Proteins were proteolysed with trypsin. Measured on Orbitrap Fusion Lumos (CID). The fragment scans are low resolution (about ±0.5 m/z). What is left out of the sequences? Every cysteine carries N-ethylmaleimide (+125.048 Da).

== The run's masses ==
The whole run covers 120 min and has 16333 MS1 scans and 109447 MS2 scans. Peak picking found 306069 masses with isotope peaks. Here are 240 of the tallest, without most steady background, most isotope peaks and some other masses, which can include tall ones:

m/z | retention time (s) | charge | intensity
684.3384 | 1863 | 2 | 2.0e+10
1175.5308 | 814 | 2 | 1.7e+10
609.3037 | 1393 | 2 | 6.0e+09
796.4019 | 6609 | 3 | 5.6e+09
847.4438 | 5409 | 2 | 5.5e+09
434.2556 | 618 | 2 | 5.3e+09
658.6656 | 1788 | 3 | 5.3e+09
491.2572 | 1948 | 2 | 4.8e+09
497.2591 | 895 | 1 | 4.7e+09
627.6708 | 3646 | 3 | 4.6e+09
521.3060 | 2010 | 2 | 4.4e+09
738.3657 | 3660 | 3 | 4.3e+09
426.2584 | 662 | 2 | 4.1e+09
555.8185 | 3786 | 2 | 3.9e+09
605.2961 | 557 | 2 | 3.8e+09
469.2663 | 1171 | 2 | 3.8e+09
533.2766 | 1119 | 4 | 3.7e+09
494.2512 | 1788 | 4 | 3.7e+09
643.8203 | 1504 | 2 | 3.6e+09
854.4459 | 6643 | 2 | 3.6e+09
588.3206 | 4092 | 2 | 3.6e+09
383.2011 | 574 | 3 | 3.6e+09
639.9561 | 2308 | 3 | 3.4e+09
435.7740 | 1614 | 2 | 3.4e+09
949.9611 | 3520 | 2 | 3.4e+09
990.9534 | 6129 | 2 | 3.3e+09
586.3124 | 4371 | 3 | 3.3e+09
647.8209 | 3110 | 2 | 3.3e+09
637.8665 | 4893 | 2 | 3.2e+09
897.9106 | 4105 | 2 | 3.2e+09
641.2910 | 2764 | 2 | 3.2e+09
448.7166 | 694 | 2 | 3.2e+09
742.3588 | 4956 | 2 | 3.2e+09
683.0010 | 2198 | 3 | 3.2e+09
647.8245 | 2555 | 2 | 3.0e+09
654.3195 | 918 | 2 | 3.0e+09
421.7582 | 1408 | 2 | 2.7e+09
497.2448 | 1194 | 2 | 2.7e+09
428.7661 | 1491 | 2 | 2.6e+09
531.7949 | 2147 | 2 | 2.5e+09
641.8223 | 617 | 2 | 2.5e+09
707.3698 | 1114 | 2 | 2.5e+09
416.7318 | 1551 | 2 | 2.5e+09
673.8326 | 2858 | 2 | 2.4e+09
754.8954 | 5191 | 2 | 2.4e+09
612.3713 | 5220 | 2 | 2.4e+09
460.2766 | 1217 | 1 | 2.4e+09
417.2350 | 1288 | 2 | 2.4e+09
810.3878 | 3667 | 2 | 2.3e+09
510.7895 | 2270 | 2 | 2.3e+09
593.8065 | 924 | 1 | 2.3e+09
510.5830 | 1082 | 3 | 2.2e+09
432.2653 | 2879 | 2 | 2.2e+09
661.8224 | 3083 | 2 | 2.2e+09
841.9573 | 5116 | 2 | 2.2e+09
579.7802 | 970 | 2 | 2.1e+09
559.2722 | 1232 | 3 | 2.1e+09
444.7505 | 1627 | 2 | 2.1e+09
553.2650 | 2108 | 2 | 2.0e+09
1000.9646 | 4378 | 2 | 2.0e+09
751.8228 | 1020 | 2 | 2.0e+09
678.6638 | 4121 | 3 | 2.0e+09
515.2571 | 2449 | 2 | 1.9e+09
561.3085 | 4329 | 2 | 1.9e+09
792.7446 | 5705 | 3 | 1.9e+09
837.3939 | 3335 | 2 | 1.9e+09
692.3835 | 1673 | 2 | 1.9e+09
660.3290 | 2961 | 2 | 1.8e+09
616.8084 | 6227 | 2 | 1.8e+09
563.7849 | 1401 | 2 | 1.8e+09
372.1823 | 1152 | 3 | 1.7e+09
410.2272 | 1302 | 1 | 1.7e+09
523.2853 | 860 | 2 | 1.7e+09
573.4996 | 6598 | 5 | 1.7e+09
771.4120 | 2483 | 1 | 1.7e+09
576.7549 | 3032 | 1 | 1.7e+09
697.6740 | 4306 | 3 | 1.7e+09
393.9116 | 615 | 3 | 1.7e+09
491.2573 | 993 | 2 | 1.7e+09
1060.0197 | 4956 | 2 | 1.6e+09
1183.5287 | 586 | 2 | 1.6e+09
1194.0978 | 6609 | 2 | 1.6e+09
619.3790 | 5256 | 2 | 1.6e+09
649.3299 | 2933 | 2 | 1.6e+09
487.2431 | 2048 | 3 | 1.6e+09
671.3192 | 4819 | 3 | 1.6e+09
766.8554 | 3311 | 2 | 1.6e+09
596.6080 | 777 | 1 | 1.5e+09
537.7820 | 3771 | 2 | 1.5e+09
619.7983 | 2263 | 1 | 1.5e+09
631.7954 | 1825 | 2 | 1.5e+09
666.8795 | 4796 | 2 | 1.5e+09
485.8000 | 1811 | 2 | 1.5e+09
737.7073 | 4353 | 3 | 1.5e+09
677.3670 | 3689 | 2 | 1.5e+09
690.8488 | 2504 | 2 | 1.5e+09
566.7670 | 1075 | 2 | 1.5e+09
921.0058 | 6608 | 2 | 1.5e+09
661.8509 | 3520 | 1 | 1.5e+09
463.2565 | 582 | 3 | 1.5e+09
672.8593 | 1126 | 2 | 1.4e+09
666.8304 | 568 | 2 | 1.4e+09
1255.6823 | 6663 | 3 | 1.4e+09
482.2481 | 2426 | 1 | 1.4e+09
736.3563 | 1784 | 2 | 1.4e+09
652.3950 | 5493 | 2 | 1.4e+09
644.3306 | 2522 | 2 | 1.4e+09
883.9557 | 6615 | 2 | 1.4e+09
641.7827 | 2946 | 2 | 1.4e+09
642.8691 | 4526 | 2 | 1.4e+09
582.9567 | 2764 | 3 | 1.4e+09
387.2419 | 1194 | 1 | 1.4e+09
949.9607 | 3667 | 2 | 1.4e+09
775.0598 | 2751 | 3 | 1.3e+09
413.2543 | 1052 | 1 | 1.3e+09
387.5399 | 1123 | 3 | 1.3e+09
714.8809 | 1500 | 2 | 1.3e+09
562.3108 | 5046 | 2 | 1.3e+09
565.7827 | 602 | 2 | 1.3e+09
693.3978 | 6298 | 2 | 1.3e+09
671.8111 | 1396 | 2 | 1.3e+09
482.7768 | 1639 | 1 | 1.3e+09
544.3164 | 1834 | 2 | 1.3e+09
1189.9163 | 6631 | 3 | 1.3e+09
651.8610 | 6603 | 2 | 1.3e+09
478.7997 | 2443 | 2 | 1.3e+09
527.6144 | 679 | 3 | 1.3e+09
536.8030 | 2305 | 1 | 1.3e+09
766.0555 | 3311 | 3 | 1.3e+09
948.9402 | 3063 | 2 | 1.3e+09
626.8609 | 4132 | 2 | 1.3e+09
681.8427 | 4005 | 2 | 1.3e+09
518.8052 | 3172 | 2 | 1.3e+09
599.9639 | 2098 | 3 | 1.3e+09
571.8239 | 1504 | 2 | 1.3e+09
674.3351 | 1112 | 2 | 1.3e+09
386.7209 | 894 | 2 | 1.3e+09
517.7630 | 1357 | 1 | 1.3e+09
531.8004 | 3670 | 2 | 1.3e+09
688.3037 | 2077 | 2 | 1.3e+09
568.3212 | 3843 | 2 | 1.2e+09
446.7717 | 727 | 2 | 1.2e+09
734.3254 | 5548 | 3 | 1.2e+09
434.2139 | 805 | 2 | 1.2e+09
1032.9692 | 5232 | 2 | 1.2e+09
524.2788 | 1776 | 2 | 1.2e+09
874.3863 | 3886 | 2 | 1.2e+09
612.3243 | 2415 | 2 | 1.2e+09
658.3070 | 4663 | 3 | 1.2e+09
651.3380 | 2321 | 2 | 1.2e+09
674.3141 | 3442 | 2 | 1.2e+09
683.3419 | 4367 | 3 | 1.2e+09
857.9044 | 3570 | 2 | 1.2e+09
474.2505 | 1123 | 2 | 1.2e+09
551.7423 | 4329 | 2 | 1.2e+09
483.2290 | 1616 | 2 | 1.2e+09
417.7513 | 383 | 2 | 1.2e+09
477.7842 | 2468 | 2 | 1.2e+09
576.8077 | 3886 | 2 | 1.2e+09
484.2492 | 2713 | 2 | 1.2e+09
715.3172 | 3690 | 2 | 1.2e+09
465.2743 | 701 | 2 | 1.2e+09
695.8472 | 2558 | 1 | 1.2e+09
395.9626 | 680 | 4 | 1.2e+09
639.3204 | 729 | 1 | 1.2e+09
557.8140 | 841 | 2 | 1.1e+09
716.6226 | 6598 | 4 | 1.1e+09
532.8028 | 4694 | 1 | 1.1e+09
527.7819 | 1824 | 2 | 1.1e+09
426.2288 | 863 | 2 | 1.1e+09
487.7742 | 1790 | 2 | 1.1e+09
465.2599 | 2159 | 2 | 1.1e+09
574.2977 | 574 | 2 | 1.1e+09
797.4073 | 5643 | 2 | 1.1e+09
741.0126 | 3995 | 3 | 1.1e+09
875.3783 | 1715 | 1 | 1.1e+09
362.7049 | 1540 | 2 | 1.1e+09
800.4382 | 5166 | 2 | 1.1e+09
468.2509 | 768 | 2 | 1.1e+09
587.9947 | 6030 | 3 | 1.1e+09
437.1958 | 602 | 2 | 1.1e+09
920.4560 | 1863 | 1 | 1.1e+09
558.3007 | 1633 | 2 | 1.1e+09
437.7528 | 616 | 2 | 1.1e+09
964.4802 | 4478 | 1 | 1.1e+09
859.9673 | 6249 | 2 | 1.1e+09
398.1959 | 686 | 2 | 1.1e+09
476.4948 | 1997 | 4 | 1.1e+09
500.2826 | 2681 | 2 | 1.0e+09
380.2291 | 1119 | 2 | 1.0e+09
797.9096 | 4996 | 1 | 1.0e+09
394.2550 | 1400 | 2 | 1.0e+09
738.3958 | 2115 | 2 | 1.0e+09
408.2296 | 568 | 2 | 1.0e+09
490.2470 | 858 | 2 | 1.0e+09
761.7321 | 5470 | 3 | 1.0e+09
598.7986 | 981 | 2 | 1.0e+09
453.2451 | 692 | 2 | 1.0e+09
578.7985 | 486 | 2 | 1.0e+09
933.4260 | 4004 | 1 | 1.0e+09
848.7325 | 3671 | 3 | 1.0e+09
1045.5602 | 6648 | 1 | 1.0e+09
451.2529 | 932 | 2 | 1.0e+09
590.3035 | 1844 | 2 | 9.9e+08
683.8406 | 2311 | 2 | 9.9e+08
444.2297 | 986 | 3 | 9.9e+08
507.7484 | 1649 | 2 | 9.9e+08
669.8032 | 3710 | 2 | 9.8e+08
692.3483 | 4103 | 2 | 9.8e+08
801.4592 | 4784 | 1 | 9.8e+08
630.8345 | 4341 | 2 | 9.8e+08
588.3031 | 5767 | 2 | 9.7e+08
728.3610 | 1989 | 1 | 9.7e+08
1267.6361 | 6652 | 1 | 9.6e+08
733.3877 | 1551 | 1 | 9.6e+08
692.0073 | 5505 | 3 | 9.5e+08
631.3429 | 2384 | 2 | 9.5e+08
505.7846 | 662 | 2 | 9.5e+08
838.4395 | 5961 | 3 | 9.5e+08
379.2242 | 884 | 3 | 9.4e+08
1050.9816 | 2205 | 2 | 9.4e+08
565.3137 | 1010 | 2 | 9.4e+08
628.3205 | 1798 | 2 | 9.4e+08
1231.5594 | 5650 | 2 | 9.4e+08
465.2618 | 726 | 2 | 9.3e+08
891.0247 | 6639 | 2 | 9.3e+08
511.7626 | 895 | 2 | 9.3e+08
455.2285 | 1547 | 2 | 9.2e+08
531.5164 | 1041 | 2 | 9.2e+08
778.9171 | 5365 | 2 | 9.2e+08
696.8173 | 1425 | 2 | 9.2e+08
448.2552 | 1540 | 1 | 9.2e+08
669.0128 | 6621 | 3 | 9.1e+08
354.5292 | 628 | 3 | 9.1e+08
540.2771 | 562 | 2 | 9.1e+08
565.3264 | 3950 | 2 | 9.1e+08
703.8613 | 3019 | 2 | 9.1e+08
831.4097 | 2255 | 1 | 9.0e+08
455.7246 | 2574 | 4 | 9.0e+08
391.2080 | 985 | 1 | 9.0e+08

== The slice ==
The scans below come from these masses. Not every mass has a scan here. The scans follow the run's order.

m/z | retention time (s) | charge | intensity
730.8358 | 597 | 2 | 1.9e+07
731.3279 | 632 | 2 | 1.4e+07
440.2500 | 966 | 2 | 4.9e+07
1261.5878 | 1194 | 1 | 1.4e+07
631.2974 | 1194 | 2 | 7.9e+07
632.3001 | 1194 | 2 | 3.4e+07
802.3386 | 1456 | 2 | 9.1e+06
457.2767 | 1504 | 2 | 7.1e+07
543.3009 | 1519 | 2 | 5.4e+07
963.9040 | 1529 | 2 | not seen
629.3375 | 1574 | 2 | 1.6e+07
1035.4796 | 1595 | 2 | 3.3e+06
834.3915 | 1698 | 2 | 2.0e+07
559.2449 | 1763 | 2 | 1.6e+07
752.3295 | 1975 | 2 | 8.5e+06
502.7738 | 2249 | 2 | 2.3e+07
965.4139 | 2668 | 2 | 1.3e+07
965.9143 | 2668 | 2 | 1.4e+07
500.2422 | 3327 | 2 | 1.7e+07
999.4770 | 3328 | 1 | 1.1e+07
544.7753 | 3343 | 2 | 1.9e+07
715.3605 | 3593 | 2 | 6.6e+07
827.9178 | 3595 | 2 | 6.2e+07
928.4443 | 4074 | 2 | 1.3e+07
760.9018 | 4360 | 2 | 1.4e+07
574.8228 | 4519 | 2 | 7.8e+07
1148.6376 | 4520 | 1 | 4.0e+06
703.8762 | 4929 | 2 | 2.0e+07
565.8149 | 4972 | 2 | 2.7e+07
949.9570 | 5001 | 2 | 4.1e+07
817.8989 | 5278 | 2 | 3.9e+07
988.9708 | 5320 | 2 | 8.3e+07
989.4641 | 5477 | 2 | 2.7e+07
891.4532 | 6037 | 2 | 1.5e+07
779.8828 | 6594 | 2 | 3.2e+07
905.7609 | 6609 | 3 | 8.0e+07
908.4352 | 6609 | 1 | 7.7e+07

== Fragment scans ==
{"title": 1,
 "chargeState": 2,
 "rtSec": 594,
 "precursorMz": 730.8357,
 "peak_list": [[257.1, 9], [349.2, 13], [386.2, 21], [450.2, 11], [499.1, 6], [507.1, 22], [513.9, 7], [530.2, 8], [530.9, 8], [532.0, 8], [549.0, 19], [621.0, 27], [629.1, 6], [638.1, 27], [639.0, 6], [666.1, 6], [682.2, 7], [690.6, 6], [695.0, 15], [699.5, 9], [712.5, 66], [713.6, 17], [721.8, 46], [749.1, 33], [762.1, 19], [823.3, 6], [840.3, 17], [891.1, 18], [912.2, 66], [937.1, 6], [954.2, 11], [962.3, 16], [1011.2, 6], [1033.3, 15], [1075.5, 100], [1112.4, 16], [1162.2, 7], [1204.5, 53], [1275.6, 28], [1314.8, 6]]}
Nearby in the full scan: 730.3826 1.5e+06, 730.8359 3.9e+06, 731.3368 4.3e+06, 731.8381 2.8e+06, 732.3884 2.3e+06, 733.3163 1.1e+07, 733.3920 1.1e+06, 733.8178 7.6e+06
Putative peptide: NAAEYYQNGTTTK
Conf.: secure, 99%
Runners-up: none in contention
Assignments:
  349.2 y3 +TTK
  450.2 y4 +T
  507.1 y5 +G
  621.0 y6 +N
  749.1 y7 +Q
  912.2 y8 +Y
  1075.5 y9 +Y
  1204.5 y10 +E
  1275.6 y11 +A
  257.1 b3 +NAA
  386.2 b4 +E
  549.0 b5 +Y
  712.5 b6 +Y
  840.3 b7 +Q
  954.2 b8 +N
  1011.2 b9 +G
  1112.4 b10 +T
  1314.8 b12 +TT
  532.0 b5-NH3
  823.3 b7-NH3
  721.8 p-H2O++
  713.6 b6 M+1

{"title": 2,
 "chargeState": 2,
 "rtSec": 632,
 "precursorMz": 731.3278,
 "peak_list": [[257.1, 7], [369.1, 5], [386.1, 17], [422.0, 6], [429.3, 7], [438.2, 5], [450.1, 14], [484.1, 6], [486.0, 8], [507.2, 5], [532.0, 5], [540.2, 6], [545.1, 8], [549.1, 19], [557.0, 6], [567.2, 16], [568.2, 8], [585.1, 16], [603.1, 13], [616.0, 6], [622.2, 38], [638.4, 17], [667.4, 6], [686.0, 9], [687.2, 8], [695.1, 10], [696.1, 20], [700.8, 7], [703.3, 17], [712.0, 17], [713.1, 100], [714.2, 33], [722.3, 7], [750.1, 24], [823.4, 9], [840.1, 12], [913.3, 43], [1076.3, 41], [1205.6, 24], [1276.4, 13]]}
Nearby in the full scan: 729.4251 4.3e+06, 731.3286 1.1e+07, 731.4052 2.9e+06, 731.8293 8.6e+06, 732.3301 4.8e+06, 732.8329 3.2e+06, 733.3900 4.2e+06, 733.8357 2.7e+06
Compared with scan 1, the neutral mass is about 0.98 Da heavier. Shared peaks include that scan's b3, b4, b5, b7, y4 and y5.
Putative peptide: NAAEYYQN[Deamidated]GTTTK
Conf.: secure, 98%
Runners-up: none in contention
Assignments:
  450.1 y4
  507.2 y5 +G
  622.2 y6 +N[Deamidated]
  750.1 y7 +Q
  913.3 y8 +Y
  1076.3 y9 +Y
  1205.6 y10 +E
  603.1 y10++
  1276.4 y11 +A
  257.1 b3 +NAA
  386.1 b4 +E
  549.1 b5 +Y
  712.0 b6 +Y
  840.1 b7 +Q
  369.1 b4-NH3
  532.0 b5-NH3
  695.1 b6-NH3
  722.3 p-H2O++

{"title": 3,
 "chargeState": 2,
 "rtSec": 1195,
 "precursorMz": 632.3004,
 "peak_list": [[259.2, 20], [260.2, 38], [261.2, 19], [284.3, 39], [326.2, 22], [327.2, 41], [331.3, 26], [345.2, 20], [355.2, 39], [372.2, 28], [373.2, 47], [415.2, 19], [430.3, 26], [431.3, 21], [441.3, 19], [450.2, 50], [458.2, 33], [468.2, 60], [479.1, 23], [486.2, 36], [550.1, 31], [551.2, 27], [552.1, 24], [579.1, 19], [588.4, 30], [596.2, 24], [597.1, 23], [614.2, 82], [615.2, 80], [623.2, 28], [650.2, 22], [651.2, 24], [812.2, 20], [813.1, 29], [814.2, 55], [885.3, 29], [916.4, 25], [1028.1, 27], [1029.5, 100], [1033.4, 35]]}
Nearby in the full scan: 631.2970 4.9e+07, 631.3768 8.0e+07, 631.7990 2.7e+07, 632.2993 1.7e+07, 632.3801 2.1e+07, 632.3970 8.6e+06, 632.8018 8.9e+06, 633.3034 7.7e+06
Putative peptide: AYGSAYVAMNSK selected as M+2
Conf.: uncertain, 55%
Runners-up: none in contention
Assignments:
  479.1 y4
  550.1 y5 +A
  812.2 y7 +YV
  486.2 y9++ +SA
  450.2 b5

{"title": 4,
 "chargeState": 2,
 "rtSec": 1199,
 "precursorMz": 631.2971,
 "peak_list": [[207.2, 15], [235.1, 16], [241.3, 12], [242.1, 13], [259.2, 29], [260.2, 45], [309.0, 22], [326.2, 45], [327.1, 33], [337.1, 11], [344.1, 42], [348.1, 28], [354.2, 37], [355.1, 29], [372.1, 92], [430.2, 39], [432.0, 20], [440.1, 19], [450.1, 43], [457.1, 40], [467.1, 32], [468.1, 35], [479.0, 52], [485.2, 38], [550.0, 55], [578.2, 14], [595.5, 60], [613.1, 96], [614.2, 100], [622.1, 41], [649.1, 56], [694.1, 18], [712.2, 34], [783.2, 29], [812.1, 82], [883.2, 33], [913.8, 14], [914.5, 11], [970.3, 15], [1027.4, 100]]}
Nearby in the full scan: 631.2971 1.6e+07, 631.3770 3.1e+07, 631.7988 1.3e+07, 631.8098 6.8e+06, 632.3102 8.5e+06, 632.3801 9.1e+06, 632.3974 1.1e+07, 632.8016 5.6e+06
Putative peptide: AYGSAYVAMNSK
Conf.: secure, 99%
Runners-up: none in contention
Assignments:
  348.1 y3 +NSK
  479.0 y4 +M
  550.0 y5 +A
  649.1 y6 +V
  812.1 y7 +Y
  883.2 y8 +A
  970.3 y9 +S
  1027.4 y10 +G
  595.5 y11++ +Y
  235.1 b2 +AY
  450.1 b5 +GSA
  613.1 b6 +Y
  712.2 b7 +V
  783.2 b8 +A
  914.5 b9 +M
  432.0 b5-H2O
  694.1 b7-H2O
  622.1 p-H2O++

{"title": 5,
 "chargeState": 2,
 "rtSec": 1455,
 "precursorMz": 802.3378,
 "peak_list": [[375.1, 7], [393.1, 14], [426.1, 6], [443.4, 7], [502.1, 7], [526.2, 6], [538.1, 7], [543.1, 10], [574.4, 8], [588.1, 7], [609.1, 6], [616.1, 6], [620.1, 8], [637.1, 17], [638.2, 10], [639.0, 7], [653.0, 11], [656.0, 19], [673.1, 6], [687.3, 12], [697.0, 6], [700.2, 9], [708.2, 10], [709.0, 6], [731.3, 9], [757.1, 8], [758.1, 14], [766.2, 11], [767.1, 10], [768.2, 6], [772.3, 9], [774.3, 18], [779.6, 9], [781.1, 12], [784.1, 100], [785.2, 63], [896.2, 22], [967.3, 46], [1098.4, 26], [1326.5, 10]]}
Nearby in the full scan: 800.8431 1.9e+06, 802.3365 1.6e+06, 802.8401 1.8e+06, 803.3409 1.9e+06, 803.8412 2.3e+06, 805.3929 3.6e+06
Putative peptide: YNDLMADQDYNNK
Conf.: secure, 99%
Runners-up: none in contention
Assignments:
  538.1 y4
  653.0 y5 +D
  781.1 y6 +Q
  896.2 y7 +D
  967.3 y8 +A
  1098.4 y9 +M
  1326.5 y11 +DL
  393.1 b3 +YND
  637.1 b5 +LM
  708.2 b6 +A
  620.1 b5-NH3
  609.1 a5
  709.0 b6 M+1

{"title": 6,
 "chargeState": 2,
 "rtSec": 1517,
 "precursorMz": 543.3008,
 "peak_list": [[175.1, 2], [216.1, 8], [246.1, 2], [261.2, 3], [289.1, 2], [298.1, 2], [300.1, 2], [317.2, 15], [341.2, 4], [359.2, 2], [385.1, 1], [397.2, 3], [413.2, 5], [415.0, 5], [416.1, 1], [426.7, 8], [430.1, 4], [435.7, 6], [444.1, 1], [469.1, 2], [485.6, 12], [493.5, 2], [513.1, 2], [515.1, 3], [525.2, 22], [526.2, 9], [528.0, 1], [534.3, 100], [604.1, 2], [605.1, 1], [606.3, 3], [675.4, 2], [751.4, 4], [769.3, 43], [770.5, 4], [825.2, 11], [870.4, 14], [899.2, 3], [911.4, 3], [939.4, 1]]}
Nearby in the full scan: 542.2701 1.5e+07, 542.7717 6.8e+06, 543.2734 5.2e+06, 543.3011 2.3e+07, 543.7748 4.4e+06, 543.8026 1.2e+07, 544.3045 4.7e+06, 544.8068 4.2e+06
Putative peptide: TNTPELIAAR
Conf.: secure, 99%
Runners-up: none in contention
Assignments:
  175.1 y1 +R
  246.1 y2 +A
  430.1 y4 +IA
  870.4 y8
  435.7 y8++
  216.1 b2 +TN
  911.4 b9
  413.2 y4-NH3
  426.7 y8-H2O++
  397.2 b4-NH3
  525.2 b5-H2O
  515.1 a5
  317.2 y3 or b3
  769.3 y7 or b7
  534.3 p-H2O++
  526.2 b5-H2O M+1

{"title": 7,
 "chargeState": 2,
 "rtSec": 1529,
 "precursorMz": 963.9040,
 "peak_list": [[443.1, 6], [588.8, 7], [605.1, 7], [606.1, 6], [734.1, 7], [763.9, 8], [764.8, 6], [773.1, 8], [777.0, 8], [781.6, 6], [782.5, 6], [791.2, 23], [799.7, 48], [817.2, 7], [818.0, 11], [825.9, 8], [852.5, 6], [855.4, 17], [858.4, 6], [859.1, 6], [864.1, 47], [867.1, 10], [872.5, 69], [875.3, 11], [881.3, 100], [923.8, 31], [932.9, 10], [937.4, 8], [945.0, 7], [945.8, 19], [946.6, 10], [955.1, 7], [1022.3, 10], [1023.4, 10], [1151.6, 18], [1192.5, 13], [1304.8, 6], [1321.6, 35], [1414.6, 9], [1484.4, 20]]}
Putative peptide: AQQNANHQGNEEYNYF
Conf.: secure, 99%
Runners-up: none in contention
Assignments:
  443.1 y3 +NYF
  864.1 y6 +EEY
  1414.6 y11
  1192.5 b11
  1321.6 b12 +E
  1484.4 b13 +Y
  799.7 b14++ +N
  881.3 b15++ +Y
  855.4 y14-H2O++
  875.3 b8-NH3

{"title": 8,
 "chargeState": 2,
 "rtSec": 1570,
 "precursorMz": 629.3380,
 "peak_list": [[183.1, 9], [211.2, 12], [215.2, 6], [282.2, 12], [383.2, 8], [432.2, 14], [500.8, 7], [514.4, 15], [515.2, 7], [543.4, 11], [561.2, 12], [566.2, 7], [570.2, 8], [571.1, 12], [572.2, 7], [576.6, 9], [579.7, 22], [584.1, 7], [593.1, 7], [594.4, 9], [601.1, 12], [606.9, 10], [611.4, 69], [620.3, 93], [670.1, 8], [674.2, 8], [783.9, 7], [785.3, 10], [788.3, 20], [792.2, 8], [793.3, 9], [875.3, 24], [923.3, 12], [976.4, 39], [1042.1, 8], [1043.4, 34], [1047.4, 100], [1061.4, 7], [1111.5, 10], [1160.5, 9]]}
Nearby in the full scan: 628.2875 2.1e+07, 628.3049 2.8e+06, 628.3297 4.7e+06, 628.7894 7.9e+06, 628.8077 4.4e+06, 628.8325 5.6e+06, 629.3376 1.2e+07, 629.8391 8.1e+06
Putative peptide: PLATSNIEEGVK
Conf.: secure, 99%
Runners-up: none in contention
Assignments:
  432.2 y4
  561.2 y5 +E
  674.2 y6 +I
  788.3 y7 +N
  875.3 y8 +S
  976.4 y9 +T
  1047.4 y10 +A
  1160.5 y11 +L
  211.2 b2 +PL
  282.2 b3 +A
  383.2 b4 +T
  584.1 b6 +SN
  1111.5 b11
  515.2 y10-H2O++
  566.2 b6-H2O
  183.1 a2
  620.3 p-H2O++

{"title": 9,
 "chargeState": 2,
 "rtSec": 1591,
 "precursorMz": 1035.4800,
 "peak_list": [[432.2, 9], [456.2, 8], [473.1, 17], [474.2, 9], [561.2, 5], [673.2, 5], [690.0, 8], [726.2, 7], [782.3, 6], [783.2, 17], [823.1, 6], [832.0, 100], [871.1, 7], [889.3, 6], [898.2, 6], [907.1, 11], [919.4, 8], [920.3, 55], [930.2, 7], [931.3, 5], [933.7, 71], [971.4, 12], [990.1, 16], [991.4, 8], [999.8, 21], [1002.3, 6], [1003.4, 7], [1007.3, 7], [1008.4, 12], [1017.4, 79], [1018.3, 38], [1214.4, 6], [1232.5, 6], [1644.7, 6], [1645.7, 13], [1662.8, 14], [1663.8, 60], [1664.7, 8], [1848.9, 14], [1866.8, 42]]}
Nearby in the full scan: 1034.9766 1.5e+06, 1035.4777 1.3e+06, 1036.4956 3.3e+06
Putative peptide: unknown

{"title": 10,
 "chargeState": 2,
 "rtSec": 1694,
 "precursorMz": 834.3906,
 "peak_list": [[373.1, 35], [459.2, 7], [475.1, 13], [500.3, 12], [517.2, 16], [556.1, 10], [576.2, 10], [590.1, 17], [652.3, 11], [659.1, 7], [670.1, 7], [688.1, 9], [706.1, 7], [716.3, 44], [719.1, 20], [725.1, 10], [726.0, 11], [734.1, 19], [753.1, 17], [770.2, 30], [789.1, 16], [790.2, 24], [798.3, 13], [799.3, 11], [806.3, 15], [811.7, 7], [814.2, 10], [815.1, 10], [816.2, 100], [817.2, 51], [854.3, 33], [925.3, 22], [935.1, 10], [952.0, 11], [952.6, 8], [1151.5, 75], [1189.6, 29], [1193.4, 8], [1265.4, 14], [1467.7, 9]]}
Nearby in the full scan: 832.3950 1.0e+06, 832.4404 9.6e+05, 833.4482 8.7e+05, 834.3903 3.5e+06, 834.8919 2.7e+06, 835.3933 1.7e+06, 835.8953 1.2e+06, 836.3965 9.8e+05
Putative peptide: VTSDNPEATYDTLNK
Conf.: secure, 99%
Runners-up: none in contention
Assignments:
  475.1 y4
  590.1 y5 +D
  753.1 y6 +Y
  854.3 y7 +T
  925.3 y8 +A
  1151.5 y10 +PE
  576.2 y10++
  1265.4 y11 +N
  1467.7 y13 +SD
  734.1 y13++
  517.2 b5
  814.2 b8 +PEA
  1193.4 b11 +TYD
  500.3 b5-NH3
  725.1 b7-H2O
  726.0 b7-NH3

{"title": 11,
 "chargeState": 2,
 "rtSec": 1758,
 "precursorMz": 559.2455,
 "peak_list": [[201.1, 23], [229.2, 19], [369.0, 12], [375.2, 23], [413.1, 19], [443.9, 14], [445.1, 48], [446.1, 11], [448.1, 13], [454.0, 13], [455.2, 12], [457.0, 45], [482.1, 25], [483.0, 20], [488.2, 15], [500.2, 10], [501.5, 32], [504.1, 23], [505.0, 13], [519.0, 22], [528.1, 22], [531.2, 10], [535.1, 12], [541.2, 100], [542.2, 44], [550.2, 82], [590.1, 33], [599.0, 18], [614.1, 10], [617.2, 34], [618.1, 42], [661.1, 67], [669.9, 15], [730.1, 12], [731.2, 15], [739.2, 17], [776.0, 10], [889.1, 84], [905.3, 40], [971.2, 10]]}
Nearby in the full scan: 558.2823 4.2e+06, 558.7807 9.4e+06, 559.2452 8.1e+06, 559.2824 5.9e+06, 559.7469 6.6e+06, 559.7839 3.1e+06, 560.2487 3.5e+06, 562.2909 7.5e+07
Putative peptide: DLCAAADEGK
Conf.: secure, 99%
Runners-up: none in contention
Assignments:
  448.1 y4
  519.0 y5 +A
  590.1 y6 +A
  661.1 y7 +A
  889.1 y8 +C
  445.1 y8++
  501.5 y9++ +L
  457.0 b3 +DLC
  528.1 b4 +A
  599.0 b5 +A
  971.2 b9
  201.1 a2
  550.2 p-H2O++

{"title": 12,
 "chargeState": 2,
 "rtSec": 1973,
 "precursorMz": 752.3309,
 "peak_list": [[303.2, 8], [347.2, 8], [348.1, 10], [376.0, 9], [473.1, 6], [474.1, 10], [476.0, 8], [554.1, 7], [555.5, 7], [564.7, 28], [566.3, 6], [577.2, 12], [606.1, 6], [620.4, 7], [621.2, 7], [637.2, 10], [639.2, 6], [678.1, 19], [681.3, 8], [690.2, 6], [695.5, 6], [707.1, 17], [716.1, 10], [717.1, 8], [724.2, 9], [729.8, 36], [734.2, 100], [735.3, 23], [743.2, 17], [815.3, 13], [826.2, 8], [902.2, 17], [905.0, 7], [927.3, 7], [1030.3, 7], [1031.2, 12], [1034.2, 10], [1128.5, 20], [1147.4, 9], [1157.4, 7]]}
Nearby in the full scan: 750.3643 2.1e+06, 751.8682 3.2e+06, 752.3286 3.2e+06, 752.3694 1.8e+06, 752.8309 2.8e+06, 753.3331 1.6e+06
Putative peptide: CFPESHTTEATR
Conf.: secure, 99%
Runners-up: none in contention
Assignments:
  347.2 y3 +ATR
  476.0 y4 +E
  577.2 y5 +T
  678.1 y6 +T
  815.3 y7 +H
  902.2 y8 +S
  1031.2 y9 +E
  1128.5 y10 +P
  564.7 y10++
  376.0 b2 +CF
  473.1 b3 +P
  826.2 b6 +ESH
  927.3 b7 +T
  1157.4 b9 +TE
  348.1 a2
  743.2 p-H2O++

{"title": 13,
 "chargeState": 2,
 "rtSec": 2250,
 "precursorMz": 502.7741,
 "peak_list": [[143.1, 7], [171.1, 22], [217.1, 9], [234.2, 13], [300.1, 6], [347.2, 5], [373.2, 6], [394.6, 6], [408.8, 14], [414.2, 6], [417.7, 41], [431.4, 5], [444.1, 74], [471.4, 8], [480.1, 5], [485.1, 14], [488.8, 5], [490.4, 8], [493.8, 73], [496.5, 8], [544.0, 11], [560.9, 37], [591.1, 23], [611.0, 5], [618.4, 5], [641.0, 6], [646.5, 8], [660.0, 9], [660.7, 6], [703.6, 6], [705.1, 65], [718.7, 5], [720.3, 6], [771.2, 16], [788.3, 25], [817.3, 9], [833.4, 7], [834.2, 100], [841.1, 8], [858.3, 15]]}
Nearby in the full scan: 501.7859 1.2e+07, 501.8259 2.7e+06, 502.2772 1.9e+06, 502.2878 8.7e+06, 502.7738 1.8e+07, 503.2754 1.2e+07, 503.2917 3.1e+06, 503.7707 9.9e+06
Putative peptide: GIENFPISK
Conf.: secure, 99%
Runners-up: none in contention
Assignments:
  234.2 y2 +SK
  347.2 y3 +I
  444.1 y4 +P
  591.1 y5 +F
  705.1 y6 +N
  834.2 y7 +E
  417.7 y7++
  171.1 b2 +GI
  300.1 b3 +E
  414.2 b4 +N
  560.9 b5 +F
  771.2 b7 +PI
  858.3 b8 +S
  817.3 y7-NH3
  408.8 y7-H2O++
  544.0 b5-NH3
  641.0 b6-NH3
  143.1 a2
  493.8 p-H2O++

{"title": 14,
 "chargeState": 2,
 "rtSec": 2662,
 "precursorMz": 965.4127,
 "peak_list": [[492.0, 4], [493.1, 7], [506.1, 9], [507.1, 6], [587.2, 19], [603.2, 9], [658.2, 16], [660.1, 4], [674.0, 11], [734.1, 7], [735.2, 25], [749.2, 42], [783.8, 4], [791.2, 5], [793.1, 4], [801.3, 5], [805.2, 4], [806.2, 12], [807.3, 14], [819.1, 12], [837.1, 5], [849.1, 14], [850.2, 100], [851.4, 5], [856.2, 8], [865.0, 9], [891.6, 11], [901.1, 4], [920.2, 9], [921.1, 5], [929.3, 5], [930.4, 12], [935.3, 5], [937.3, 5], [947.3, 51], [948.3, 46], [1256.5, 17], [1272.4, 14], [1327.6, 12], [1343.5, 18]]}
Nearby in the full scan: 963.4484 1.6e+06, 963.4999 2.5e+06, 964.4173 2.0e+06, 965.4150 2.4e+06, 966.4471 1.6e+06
Putative peptide: DGETAEAPAETAEAPAEAAE
Conf.: uncertain, 60%
Runners-up: none in contention
Assignments:
  587.2 y6
  658.2 y7 +A
  1256.5 y13
  1327.6 y14 +A
  603.2 b6
  1272.4 b13
  1343.5 b14 +A

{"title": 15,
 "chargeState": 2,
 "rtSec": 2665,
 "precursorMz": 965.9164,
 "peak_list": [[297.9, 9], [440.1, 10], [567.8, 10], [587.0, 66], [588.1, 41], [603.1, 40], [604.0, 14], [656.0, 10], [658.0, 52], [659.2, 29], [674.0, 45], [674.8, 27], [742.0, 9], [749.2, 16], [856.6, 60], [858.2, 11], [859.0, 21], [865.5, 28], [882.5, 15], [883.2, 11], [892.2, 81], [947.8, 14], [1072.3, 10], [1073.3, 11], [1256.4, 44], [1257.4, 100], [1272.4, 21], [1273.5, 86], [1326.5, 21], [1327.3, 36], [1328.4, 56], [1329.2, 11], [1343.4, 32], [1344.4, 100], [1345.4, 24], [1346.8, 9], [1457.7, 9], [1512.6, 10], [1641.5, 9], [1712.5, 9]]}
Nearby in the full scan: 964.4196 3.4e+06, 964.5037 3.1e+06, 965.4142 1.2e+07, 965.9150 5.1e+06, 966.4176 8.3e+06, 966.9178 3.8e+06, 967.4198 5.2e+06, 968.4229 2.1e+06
Putative peptide: DGETAEAPAETAEAPAEAAE selected as M+1
Conf.: favoured, 80%
Runners-up: none in contention
Assignments:
  587.0 y6
  658.0 y7 +A
  858.2 y9 +AE
  1256.4 y13
  1327.3 y14 +A
  603.1 b6
  674.0 b7 +A
  1072.3 b11
  1272.4 b13 +AE
  1343.4 b14 +A
  656.0 b7-H2O
  604.0 b6 M+1

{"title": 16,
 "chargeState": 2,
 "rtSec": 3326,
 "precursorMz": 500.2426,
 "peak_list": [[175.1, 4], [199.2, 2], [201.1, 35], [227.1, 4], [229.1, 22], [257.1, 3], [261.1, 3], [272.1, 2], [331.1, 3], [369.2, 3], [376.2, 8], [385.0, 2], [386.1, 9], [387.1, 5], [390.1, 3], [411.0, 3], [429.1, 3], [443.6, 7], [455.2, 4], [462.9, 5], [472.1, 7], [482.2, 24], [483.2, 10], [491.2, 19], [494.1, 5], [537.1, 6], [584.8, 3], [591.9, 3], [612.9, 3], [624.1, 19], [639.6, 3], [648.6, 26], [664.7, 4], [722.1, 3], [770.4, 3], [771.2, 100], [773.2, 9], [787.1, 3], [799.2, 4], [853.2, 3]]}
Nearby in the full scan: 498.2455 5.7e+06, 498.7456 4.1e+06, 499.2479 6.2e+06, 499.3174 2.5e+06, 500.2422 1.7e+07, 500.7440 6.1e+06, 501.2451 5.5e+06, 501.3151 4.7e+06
Putative peptide: DIFSFENK
Conf.: secure, 99%
Runners-up: none in contention
Assignments:
  261.1 y2 +NK
  390.1 y3 +E
  537.1 y4 +F
  624.1 y5 +S
  771.2 y6 +F
  386.1 y6++
  229.1 b2 +DI
  376.2 b3 +F
  853.2 b7
  201.1 a2
  491.2 p-H2O++

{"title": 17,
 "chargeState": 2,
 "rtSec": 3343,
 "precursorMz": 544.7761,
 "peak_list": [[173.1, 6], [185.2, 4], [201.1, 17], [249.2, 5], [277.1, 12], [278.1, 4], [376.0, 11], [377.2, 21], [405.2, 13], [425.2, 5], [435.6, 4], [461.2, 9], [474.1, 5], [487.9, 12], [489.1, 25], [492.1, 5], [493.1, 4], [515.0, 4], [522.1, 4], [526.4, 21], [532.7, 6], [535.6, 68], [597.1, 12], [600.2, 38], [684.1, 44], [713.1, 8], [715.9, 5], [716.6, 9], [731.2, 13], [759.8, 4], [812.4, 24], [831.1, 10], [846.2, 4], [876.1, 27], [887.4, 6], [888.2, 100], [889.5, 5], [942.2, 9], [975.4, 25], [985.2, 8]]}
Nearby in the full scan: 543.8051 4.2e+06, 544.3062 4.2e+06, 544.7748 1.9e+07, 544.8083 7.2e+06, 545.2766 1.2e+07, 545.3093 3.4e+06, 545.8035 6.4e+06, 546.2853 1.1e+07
Putative peptide: LSGFSATFMK
Conf.: secure, 99%
Runners-up: none in contention
Assignments:
  425.2 y3 +FMK
  526.4 y4 +T
  597.1 y5 +A
  684.1 y6 +S
  831.1 y7 +F
  888.2 y8 +G
  975.4 y9 +S
  487.9 y9++
  201.1 b2 +LS
  405.2 b4 +GF
  492.1 b5 +S
  942.2 b9
  435.6 y8-H2O++
  474.1 b5-H2O
  173.1 a2
  377.2 a4
  535.6 p-H2O++

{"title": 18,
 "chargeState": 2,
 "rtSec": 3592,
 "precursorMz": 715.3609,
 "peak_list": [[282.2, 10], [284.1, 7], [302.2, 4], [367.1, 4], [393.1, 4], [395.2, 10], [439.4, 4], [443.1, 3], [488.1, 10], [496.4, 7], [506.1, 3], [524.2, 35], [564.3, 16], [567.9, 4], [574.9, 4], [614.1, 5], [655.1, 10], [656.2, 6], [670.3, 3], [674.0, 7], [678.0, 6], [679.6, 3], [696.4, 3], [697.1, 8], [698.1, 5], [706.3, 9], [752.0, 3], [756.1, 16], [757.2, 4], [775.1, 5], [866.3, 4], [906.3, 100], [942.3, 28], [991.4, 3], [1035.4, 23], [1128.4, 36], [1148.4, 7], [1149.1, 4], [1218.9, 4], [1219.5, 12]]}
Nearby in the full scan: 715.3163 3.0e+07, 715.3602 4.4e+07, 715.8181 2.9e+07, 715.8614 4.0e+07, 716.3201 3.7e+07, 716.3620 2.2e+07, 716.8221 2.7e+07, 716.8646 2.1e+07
Putative peptide: PIALEPMNPYER
Conf.: secure, 99%
Runners-up: none in contention
Assignments:
  564.3 y4
  906.3 y7 +PMN
  1035.4 y8 +E
  1148.4 y9 +L
  574.9 y9++
  1219.5 y10 +A
  282.2 b3 +PIA
  395.2 b4 +L
  524.2 b5 +E
  866.3 b8 +PMN
  506.1 b5-H2O
  367.1 a4
  496.4 a5
  706.3 p-H2O++

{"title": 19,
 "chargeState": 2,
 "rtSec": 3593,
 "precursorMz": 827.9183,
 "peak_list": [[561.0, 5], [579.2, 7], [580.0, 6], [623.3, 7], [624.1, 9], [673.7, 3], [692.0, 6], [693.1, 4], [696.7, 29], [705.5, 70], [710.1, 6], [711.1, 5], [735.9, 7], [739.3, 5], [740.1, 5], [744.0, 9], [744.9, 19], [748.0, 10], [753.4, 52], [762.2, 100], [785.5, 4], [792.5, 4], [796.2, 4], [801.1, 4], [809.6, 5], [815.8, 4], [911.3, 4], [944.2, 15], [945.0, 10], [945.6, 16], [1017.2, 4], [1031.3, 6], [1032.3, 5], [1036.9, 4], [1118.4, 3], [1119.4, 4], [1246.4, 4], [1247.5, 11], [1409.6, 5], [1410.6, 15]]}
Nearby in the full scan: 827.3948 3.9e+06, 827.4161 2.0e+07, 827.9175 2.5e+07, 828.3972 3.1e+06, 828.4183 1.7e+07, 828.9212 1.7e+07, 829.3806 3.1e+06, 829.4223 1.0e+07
Putative peptide: RVMNNESISSQYII selected as M+1
Conf.: probable, 95%
Runners-up: none in contention
Assignments:
  623.3 y5
  710.1 y6 +S
  744.0 b6
  944.2 b8 +SI
  1031.3 b9 +S
  1118.4 b10 +S
  1246.4 b11 +Q
  624.1 b11++
  1409.6 b12 +Y
  705.5 b12++
  762.2 b13++ +I

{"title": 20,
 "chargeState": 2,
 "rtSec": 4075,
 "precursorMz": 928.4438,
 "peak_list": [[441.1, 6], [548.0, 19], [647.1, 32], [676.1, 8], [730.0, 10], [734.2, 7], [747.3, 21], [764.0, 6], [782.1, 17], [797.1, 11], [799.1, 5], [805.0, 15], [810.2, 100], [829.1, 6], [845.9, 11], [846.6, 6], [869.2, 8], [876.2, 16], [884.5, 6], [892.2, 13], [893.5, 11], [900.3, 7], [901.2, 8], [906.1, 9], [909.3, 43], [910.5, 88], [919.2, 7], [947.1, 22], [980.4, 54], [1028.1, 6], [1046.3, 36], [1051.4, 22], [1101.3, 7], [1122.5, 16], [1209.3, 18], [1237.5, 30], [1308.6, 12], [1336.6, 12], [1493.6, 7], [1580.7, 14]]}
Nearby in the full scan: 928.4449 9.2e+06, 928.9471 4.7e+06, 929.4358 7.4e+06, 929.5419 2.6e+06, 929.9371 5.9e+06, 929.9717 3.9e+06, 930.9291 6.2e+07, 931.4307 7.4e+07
Putative peptide: FQDEVDAAAVYVNASTR
Conf.: secure, 99%
Runners-up: none in contention
Assignments:
  548.0 y5
  647.1 y6 +V
  810.2 y7 +Y
  909.3 y8 +V
  980.4 y9 +A
  1051.4 y10 +A
  1122.5 y11 +A
  1237.5 y12 +D
  1336.6 y13 +V
  734.2 b6
  805.0 b7 +A
  876.2 b8 +A
  947.1 b9 +A
  1046.3 b10 +V
  1209.3 b11 +Y
  1308.6 b12 +V
  1493.6 b14 +NA
  845.9 y16-H2O++
  1580.7 y15 or b15

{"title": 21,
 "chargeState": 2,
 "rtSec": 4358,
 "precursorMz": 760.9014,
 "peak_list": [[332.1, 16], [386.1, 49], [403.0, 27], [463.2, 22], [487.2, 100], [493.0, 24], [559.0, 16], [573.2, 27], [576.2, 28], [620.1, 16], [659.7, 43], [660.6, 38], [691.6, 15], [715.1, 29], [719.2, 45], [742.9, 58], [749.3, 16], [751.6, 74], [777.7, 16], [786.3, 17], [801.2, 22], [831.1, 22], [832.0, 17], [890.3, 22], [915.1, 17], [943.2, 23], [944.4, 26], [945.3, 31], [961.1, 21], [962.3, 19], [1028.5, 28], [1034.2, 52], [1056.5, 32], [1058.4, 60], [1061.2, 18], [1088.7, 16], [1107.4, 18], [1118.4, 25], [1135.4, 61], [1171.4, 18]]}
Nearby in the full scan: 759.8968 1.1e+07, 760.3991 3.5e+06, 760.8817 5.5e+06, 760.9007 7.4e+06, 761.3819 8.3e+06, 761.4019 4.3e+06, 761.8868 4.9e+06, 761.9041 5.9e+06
Putative peptide: TTFIINEEGVIER
Conf.: secure, 99%
Runners-up: none in contention
Assignments:
  573.2 y5
  831.1 y7 +EE
  945.3 y8 +N
  1058.4 y9 +I
  1171.4 y10 +I
  659.7 y11++ +F
  463.2 b4
  576.2 b5 +I
  332.1 b3-H2O
  801.2 b7-H2O
  751.6 p-H2O++

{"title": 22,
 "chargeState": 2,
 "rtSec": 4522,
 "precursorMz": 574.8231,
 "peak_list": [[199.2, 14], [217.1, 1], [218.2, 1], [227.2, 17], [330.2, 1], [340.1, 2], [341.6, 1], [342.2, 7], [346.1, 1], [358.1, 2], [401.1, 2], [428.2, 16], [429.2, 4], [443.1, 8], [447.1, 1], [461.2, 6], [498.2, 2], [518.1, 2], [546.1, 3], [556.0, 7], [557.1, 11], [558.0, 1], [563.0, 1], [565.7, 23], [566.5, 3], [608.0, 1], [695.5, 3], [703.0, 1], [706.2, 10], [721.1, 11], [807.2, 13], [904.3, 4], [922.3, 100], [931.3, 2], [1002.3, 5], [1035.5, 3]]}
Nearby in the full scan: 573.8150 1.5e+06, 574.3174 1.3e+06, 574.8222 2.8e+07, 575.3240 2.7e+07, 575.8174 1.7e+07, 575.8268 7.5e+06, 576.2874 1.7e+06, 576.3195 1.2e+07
Putative peptide: IIDTMFPIAK
Conf.: secure, 99%
Runners-up: none in contention
Assignments:
  428.2 y4
  706.2 y6 +MF
  807.2 y7 +T
  922.3 y8 +D
  1035.5 y9 +I
  227.2 b2 +II
  342.2 b3 +D
  443.1 b4 +T
  721.1 b6 +MF
  931.3 b8 +PI
  1002.3 b9 +A
  904.3 y8-H2O
  556.0 b5-H2O
  199.2 a2
  546.1 a5
  557.1 b5-NH3 or y5-H2O
  565.7 p-H2O++
  429.2 y4 M+1

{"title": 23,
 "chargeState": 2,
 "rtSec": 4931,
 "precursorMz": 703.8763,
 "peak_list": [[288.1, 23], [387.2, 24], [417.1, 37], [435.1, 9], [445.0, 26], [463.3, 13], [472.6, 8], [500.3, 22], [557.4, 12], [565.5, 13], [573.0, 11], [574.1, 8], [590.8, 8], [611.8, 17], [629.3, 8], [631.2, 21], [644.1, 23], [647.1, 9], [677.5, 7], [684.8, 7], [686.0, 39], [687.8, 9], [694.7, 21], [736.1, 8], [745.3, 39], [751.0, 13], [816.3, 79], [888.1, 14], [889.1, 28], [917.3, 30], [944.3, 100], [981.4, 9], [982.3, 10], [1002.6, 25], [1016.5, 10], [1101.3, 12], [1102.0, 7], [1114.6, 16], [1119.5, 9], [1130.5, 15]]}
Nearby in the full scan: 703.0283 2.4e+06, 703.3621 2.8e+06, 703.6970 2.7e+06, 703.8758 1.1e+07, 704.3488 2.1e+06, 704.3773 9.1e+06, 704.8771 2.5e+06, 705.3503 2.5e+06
Putative peptide: EYGIQANMLVLR
Conf.: secure, 99%
Runners-up: none in contention
Assignments:
  288.1 y2 +LR
  387.2 y3 +V
  500.3 y4 +L
  745.3 y6 +NM
  816.3 y7 +A
  944.3 y8 +Q
  1114.6 y10 +GI
  1119.5 b10
  445.0 b4-H2O
  435.1 a4
  694.7 p-H2O++

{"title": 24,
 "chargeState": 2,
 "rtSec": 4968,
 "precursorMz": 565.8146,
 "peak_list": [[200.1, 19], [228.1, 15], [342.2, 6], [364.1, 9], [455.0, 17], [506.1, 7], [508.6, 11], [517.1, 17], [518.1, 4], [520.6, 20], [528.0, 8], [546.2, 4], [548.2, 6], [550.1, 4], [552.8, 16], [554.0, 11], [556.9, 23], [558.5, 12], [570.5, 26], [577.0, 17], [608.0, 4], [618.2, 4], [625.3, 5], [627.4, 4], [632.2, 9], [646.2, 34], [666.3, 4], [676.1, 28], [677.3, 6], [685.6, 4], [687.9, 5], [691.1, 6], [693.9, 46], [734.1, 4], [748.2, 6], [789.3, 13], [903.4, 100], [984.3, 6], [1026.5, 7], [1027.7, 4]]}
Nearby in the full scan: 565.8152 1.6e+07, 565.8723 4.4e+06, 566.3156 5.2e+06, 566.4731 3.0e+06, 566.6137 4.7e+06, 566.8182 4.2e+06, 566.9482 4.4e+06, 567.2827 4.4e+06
Putative peptide: NINLVADMLK
Conf.: secure, 99%
Runners-up: none in contention
Assignments:
  506.1 y4
  577.0 y5 +A
  676.1 y6 +V
  789.3 y7 +L
  903.4 y8 +N
  508.6 y9++ +I
  228.1 b2 +NI
  342.2 b3 +N
  455.0 b4 +L
  625.3 b6 +VA
  984.3 b9 +DML
  200.1 a2
  556.9 p-H2O++
  677.3 y6 M+1

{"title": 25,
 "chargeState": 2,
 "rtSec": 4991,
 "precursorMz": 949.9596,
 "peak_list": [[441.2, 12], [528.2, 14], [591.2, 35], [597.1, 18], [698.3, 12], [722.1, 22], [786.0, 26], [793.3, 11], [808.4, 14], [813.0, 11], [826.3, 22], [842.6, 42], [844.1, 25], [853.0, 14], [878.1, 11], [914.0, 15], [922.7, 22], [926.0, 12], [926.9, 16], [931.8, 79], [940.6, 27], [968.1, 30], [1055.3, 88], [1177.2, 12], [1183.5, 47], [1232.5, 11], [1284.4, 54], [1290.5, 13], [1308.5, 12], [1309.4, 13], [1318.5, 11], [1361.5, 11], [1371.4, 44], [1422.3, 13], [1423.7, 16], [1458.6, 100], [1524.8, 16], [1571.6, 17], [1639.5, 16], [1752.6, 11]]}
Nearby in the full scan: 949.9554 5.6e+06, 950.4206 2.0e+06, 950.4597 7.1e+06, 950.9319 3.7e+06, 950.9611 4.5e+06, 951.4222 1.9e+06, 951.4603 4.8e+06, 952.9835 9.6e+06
Putative peptide: LTLLSSTQSDMMDTDIK
Conf.: secure, 99%
Runners-up: none in contention
Assignments:
  591.2 y5
  722.1 y6 +M
  853.0 y7 +M
  968.1 y8 +D
  1055.3 y9 +S
  1183.5 y10 +Q
  1284.4 y11 +T
  1371.4 y12 +S
  1458.6 y13 +S
  1571.6 y14 +L
  842.6 y15++ +L
  441.2 b4
  528.2 b5 +S
  844.1 b8 +STQ
  1308.5 b12
  1423.7 b13 +D
  1524.8 b14 +T
  1639.5 b15 +D
  1752.6 b16 +I
  597.1 b6-H2O
  698.3 b7-H2O
  826.3 b8-H2O
  1290.5 b12-H2O
  940.6 p-H2O++

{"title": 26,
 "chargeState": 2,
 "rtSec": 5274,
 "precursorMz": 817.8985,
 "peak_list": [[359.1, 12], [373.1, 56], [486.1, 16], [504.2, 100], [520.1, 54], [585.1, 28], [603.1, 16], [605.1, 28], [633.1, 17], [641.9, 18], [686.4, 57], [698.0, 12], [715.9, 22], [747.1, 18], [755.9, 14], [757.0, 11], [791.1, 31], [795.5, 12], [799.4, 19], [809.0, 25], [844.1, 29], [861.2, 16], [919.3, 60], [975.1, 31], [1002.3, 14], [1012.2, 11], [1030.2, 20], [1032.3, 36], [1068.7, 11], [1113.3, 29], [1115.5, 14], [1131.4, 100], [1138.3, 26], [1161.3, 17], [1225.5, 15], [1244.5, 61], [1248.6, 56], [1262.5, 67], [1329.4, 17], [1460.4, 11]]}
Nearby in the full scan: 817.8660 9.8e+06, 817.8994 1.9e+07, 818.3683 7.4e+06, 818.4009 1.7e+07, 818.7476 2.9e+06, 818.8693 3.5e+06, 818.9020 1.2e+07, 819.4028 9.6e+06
Putative peptide: MAALSEIQWTMPEK
Conf.: secure, 99%
Runners-up: none in contention
Assignments:
  373.1 y3 +PEK
  504.2 y4 +M
  605.1 y5 +T
  791.1 y6 +W
  919.3 y7 +Q
  1032.3 y8 +I
  1161.3 y9 +E
  1248.6 y10 +S
  603.1 b6
  844.1 b8 +IQ
  1030.2 b9 +W
  1131.4 b10 +T
  1262.5 b11 +M
  486.1 y4-H2O
  585.1 b6-H2O
  698.0 b7-H2O
  1012.2 b9-H2O
  1113.3 b10-H2O
  1244.5 b11-H2O
  359.1 a4
  1002.3 a9
  809.0 p-H2O++

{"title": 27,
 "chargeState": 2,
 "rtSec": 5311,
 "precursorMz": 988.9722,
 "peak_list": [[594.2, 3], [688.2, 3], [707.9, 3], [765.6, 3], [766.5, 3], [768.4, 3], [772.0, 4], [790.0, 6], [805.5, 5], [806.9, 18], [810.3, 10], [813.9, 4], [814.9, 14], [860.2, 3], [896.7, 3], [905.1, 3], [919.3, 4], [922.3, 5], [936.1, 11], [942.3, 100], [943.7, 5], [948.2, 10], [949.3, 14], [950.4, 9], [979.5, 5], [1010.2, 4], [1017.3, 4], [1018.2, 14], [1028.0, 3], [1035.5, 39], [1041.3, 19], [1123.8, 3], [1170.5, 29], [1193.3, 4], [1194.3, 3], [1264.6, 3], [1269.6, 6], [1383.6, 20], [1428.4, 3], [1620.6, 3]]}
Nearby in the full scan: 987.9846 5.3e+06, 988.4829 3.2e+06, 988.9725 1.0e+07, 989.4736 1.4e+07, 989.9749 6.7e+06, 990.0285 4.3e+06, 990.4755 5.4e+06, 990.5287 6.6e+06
Putative peptide: MDYAINVEVPDDNIVNR
Conf.: probable, 90%
Runners-up: none in contention
Assignments:
  942.3 y8
  1041.3 y9 +V
  1170.5 y10 +E
  1269.6 y11 +V
  1383.6 y12 +N
  594.2 b5
  806.9 b7 +NV
  936.1 b8 +E
  1035.5 b9 +V
  919.3 b8-NH3
  1017.3 b9-H2O
  1018.2 b9-NH3

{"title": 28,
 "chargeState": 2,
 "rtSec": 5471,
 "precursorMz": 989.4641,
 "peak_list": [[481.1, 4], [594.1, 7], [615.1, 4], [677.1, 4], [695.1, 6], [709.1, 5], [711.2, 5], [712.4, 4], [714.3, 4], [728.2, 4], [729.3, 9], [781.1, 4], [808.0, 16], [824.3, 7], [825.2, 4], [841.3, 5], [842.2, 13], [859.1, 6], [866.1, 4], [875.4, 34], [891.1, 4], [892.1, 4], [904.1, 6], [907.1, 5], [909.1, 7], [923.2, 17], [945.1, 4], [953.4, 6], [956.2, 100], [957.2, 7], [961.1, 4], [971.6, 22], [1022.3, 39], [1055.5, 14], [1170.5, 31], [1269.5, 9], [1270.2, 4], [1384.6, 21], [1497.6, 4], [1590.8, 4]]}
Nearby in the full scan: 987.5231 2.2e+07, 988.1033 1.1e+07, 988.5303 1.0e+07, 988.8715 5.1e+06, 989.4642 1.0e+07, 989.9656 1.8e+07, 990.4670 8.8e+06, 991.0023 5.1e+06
Relative to scan 27, this peptide measures about 0.98 Da heavier. The peaks in common include scan 27's b5, y10 and y11.
Putative peptide: MDYAIN[Deamidated]VEVPDDNIVNR
Conf.: probable, 90%
Runners-up: none in contention
Assignments:
  615.1 y5
  1170.5 y10
  1269.5 y11 +V
  1384.6 y12 +N[Deamidated]
  1497.6 y13 +I
  481.1 b4
  594.1 b5 +I
  709.1 b6 +N[Deamidated]
  808.0 b7 +V
  1590.8 b14

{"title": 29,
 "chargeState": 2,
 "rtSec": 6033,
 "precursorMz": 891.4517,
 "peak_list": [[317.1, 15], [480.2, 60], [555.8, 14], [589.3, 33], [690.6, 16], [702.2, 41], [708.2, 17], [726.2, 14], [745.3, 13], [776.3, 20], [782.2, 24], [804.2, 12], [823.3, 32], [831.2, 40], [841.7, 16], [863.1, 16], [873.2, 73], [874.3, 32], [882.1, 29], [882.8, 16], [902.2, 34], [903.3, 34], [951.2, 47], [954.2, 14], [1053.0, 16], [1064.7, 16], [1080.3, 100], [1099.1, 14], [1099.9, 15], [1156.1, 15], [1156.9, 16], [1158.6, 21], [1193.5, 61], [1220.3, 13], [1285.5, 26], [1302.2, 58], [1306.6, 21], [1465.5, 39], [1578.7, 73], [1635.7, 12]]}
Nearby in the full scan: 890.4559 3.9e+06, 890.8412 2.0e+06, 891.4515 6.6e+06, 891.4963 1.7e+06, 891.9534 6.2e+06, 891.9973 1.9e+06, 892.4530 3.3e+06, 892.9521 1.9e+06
Putative peptide: AFEQLLEQDDIYLGK
Conf.: secure, 99%
Runners-up: none in contention
Assignments:
  317.1 y3 +LGK
  480.2 y4 +Y
  708.2 y6 +DI
  823.3 y7 +D
  951.2 y8 +Q
  1080.3 y9 +E
  1193.5 y10 +L
  1306.6 y11 +L
  782.2 y13++ +EQ
  589.3 b5
  702.2 b6 +L
  831.2 b7 +E
  1302.2 b11
  1465.5 b12 +Y
  1578.7 b13 +L
  1635.7 b14 +G
  1285.5 b11-NH3
  882.1 p-H2O++

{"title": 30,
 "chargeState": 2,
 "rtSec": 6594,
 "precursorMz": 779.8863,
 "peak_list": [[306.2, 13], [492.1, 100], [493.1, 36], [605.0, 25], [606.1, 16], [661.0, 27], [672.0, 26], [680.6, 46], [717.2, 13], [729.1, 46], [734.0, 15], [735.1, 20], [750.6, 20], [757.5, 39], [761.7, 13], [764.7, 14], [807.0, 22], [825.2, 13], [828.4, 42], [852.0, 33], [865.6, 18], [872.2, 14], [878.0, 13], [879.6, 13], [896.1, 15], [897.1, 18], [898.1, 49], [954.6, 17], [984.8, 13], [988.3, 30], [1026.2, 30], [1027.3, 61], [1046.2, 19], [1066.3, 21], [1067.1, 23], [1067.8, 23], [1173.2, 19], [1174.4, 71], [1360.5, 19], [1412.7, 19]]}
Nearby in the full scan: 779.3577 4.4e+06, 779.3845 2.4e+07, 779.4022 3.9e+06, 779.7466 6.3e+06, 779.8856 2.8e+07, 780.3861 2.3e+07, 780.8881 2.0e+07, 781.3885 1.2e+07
Putative peptide: TPWFEYEIPFTK selected as M+1
Conf.: secure, 99%
Runners-up: none in contention
Assignments:
  492.1 y4
  605.0 y5 +I
  734.0 y6 +E
  897.1 y7 +Y
  1026.2 y8 +E
  1173.2 y9 +F
  680.6 y10++ +W
  729.1 y11++ +P
  661.0 b5
  1066.3 b8 +YEI
  493.1 y4 M+1

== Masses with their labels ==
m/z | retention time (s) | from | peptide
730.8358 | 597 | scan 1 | NAAEYYQNGTTTK
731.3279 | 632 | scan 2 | NAAEYYQN[Deamidated]GTTTK
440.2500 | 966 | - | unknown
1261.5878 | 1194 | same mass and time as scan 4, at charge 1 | AYGSAYVAMNSK
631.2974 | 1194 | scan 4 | AYGSAYVAMNSK
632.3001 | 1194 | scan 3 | AYGSAYVAMNSK selected as M+2 (uncertain)
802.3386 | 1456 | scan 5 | YNDLMADQDYNNK
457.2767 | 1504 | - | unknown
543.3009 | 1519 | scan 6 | TNTPELIAAR
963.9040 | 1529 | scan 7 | AQQNANHQGNEEYNYF
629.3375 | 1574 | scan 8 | PLATSNIEEGVK
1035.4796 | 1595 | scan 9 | unknown
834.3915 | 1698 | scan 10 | VTSDNPEATYDTLNK
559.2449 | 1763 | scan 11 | DLCAAADEGK
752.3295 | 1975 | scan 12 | CFPESHTTEATR
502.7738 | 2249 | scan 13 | GIENFPISK
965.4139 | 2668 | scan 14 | DGETAEAPAETAEAPAEAAE (uncertain)
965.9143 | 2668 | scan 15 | DGETAEAPAETAEAPAEAAE selected as M+1 (uncertain)
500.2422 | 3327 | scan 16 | DIFSFENK
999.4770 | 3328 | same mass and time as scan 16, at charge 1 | DIFSFENK
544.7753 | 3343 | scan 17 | LSGFSATFMK
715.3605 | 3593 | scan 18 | PIALEPMNPYER
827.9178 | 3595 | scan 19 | RVMNNESISSQYII selected as M+1
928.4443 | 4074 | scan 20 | FQDEVDAAAVYVNASTR
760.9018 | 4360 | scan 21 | TTFIINEEGVIER
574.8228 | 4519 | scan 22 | IIDTMFPIAK
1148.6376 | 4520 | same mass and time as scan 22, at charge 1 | IIDTMFPIAK
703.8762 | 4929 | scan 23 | EYGIQANMLVLR
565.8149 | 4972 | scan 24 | NINLVADMLK
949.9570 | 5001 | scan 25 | LTLLSSTQSDMMDTDIK
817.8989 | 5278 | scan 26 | MAALSEIQWTMPEK
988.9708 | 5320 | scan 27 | MDYAINVEVPDDNIVNR
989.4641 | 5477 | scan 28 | MDYAIN[Deamidated]VEVPDDNIVNR
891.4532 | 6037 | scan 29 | AFEQLLEQDDIYLGK
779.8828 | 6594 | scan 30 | TPWFEYEIPFTK selected as M+1
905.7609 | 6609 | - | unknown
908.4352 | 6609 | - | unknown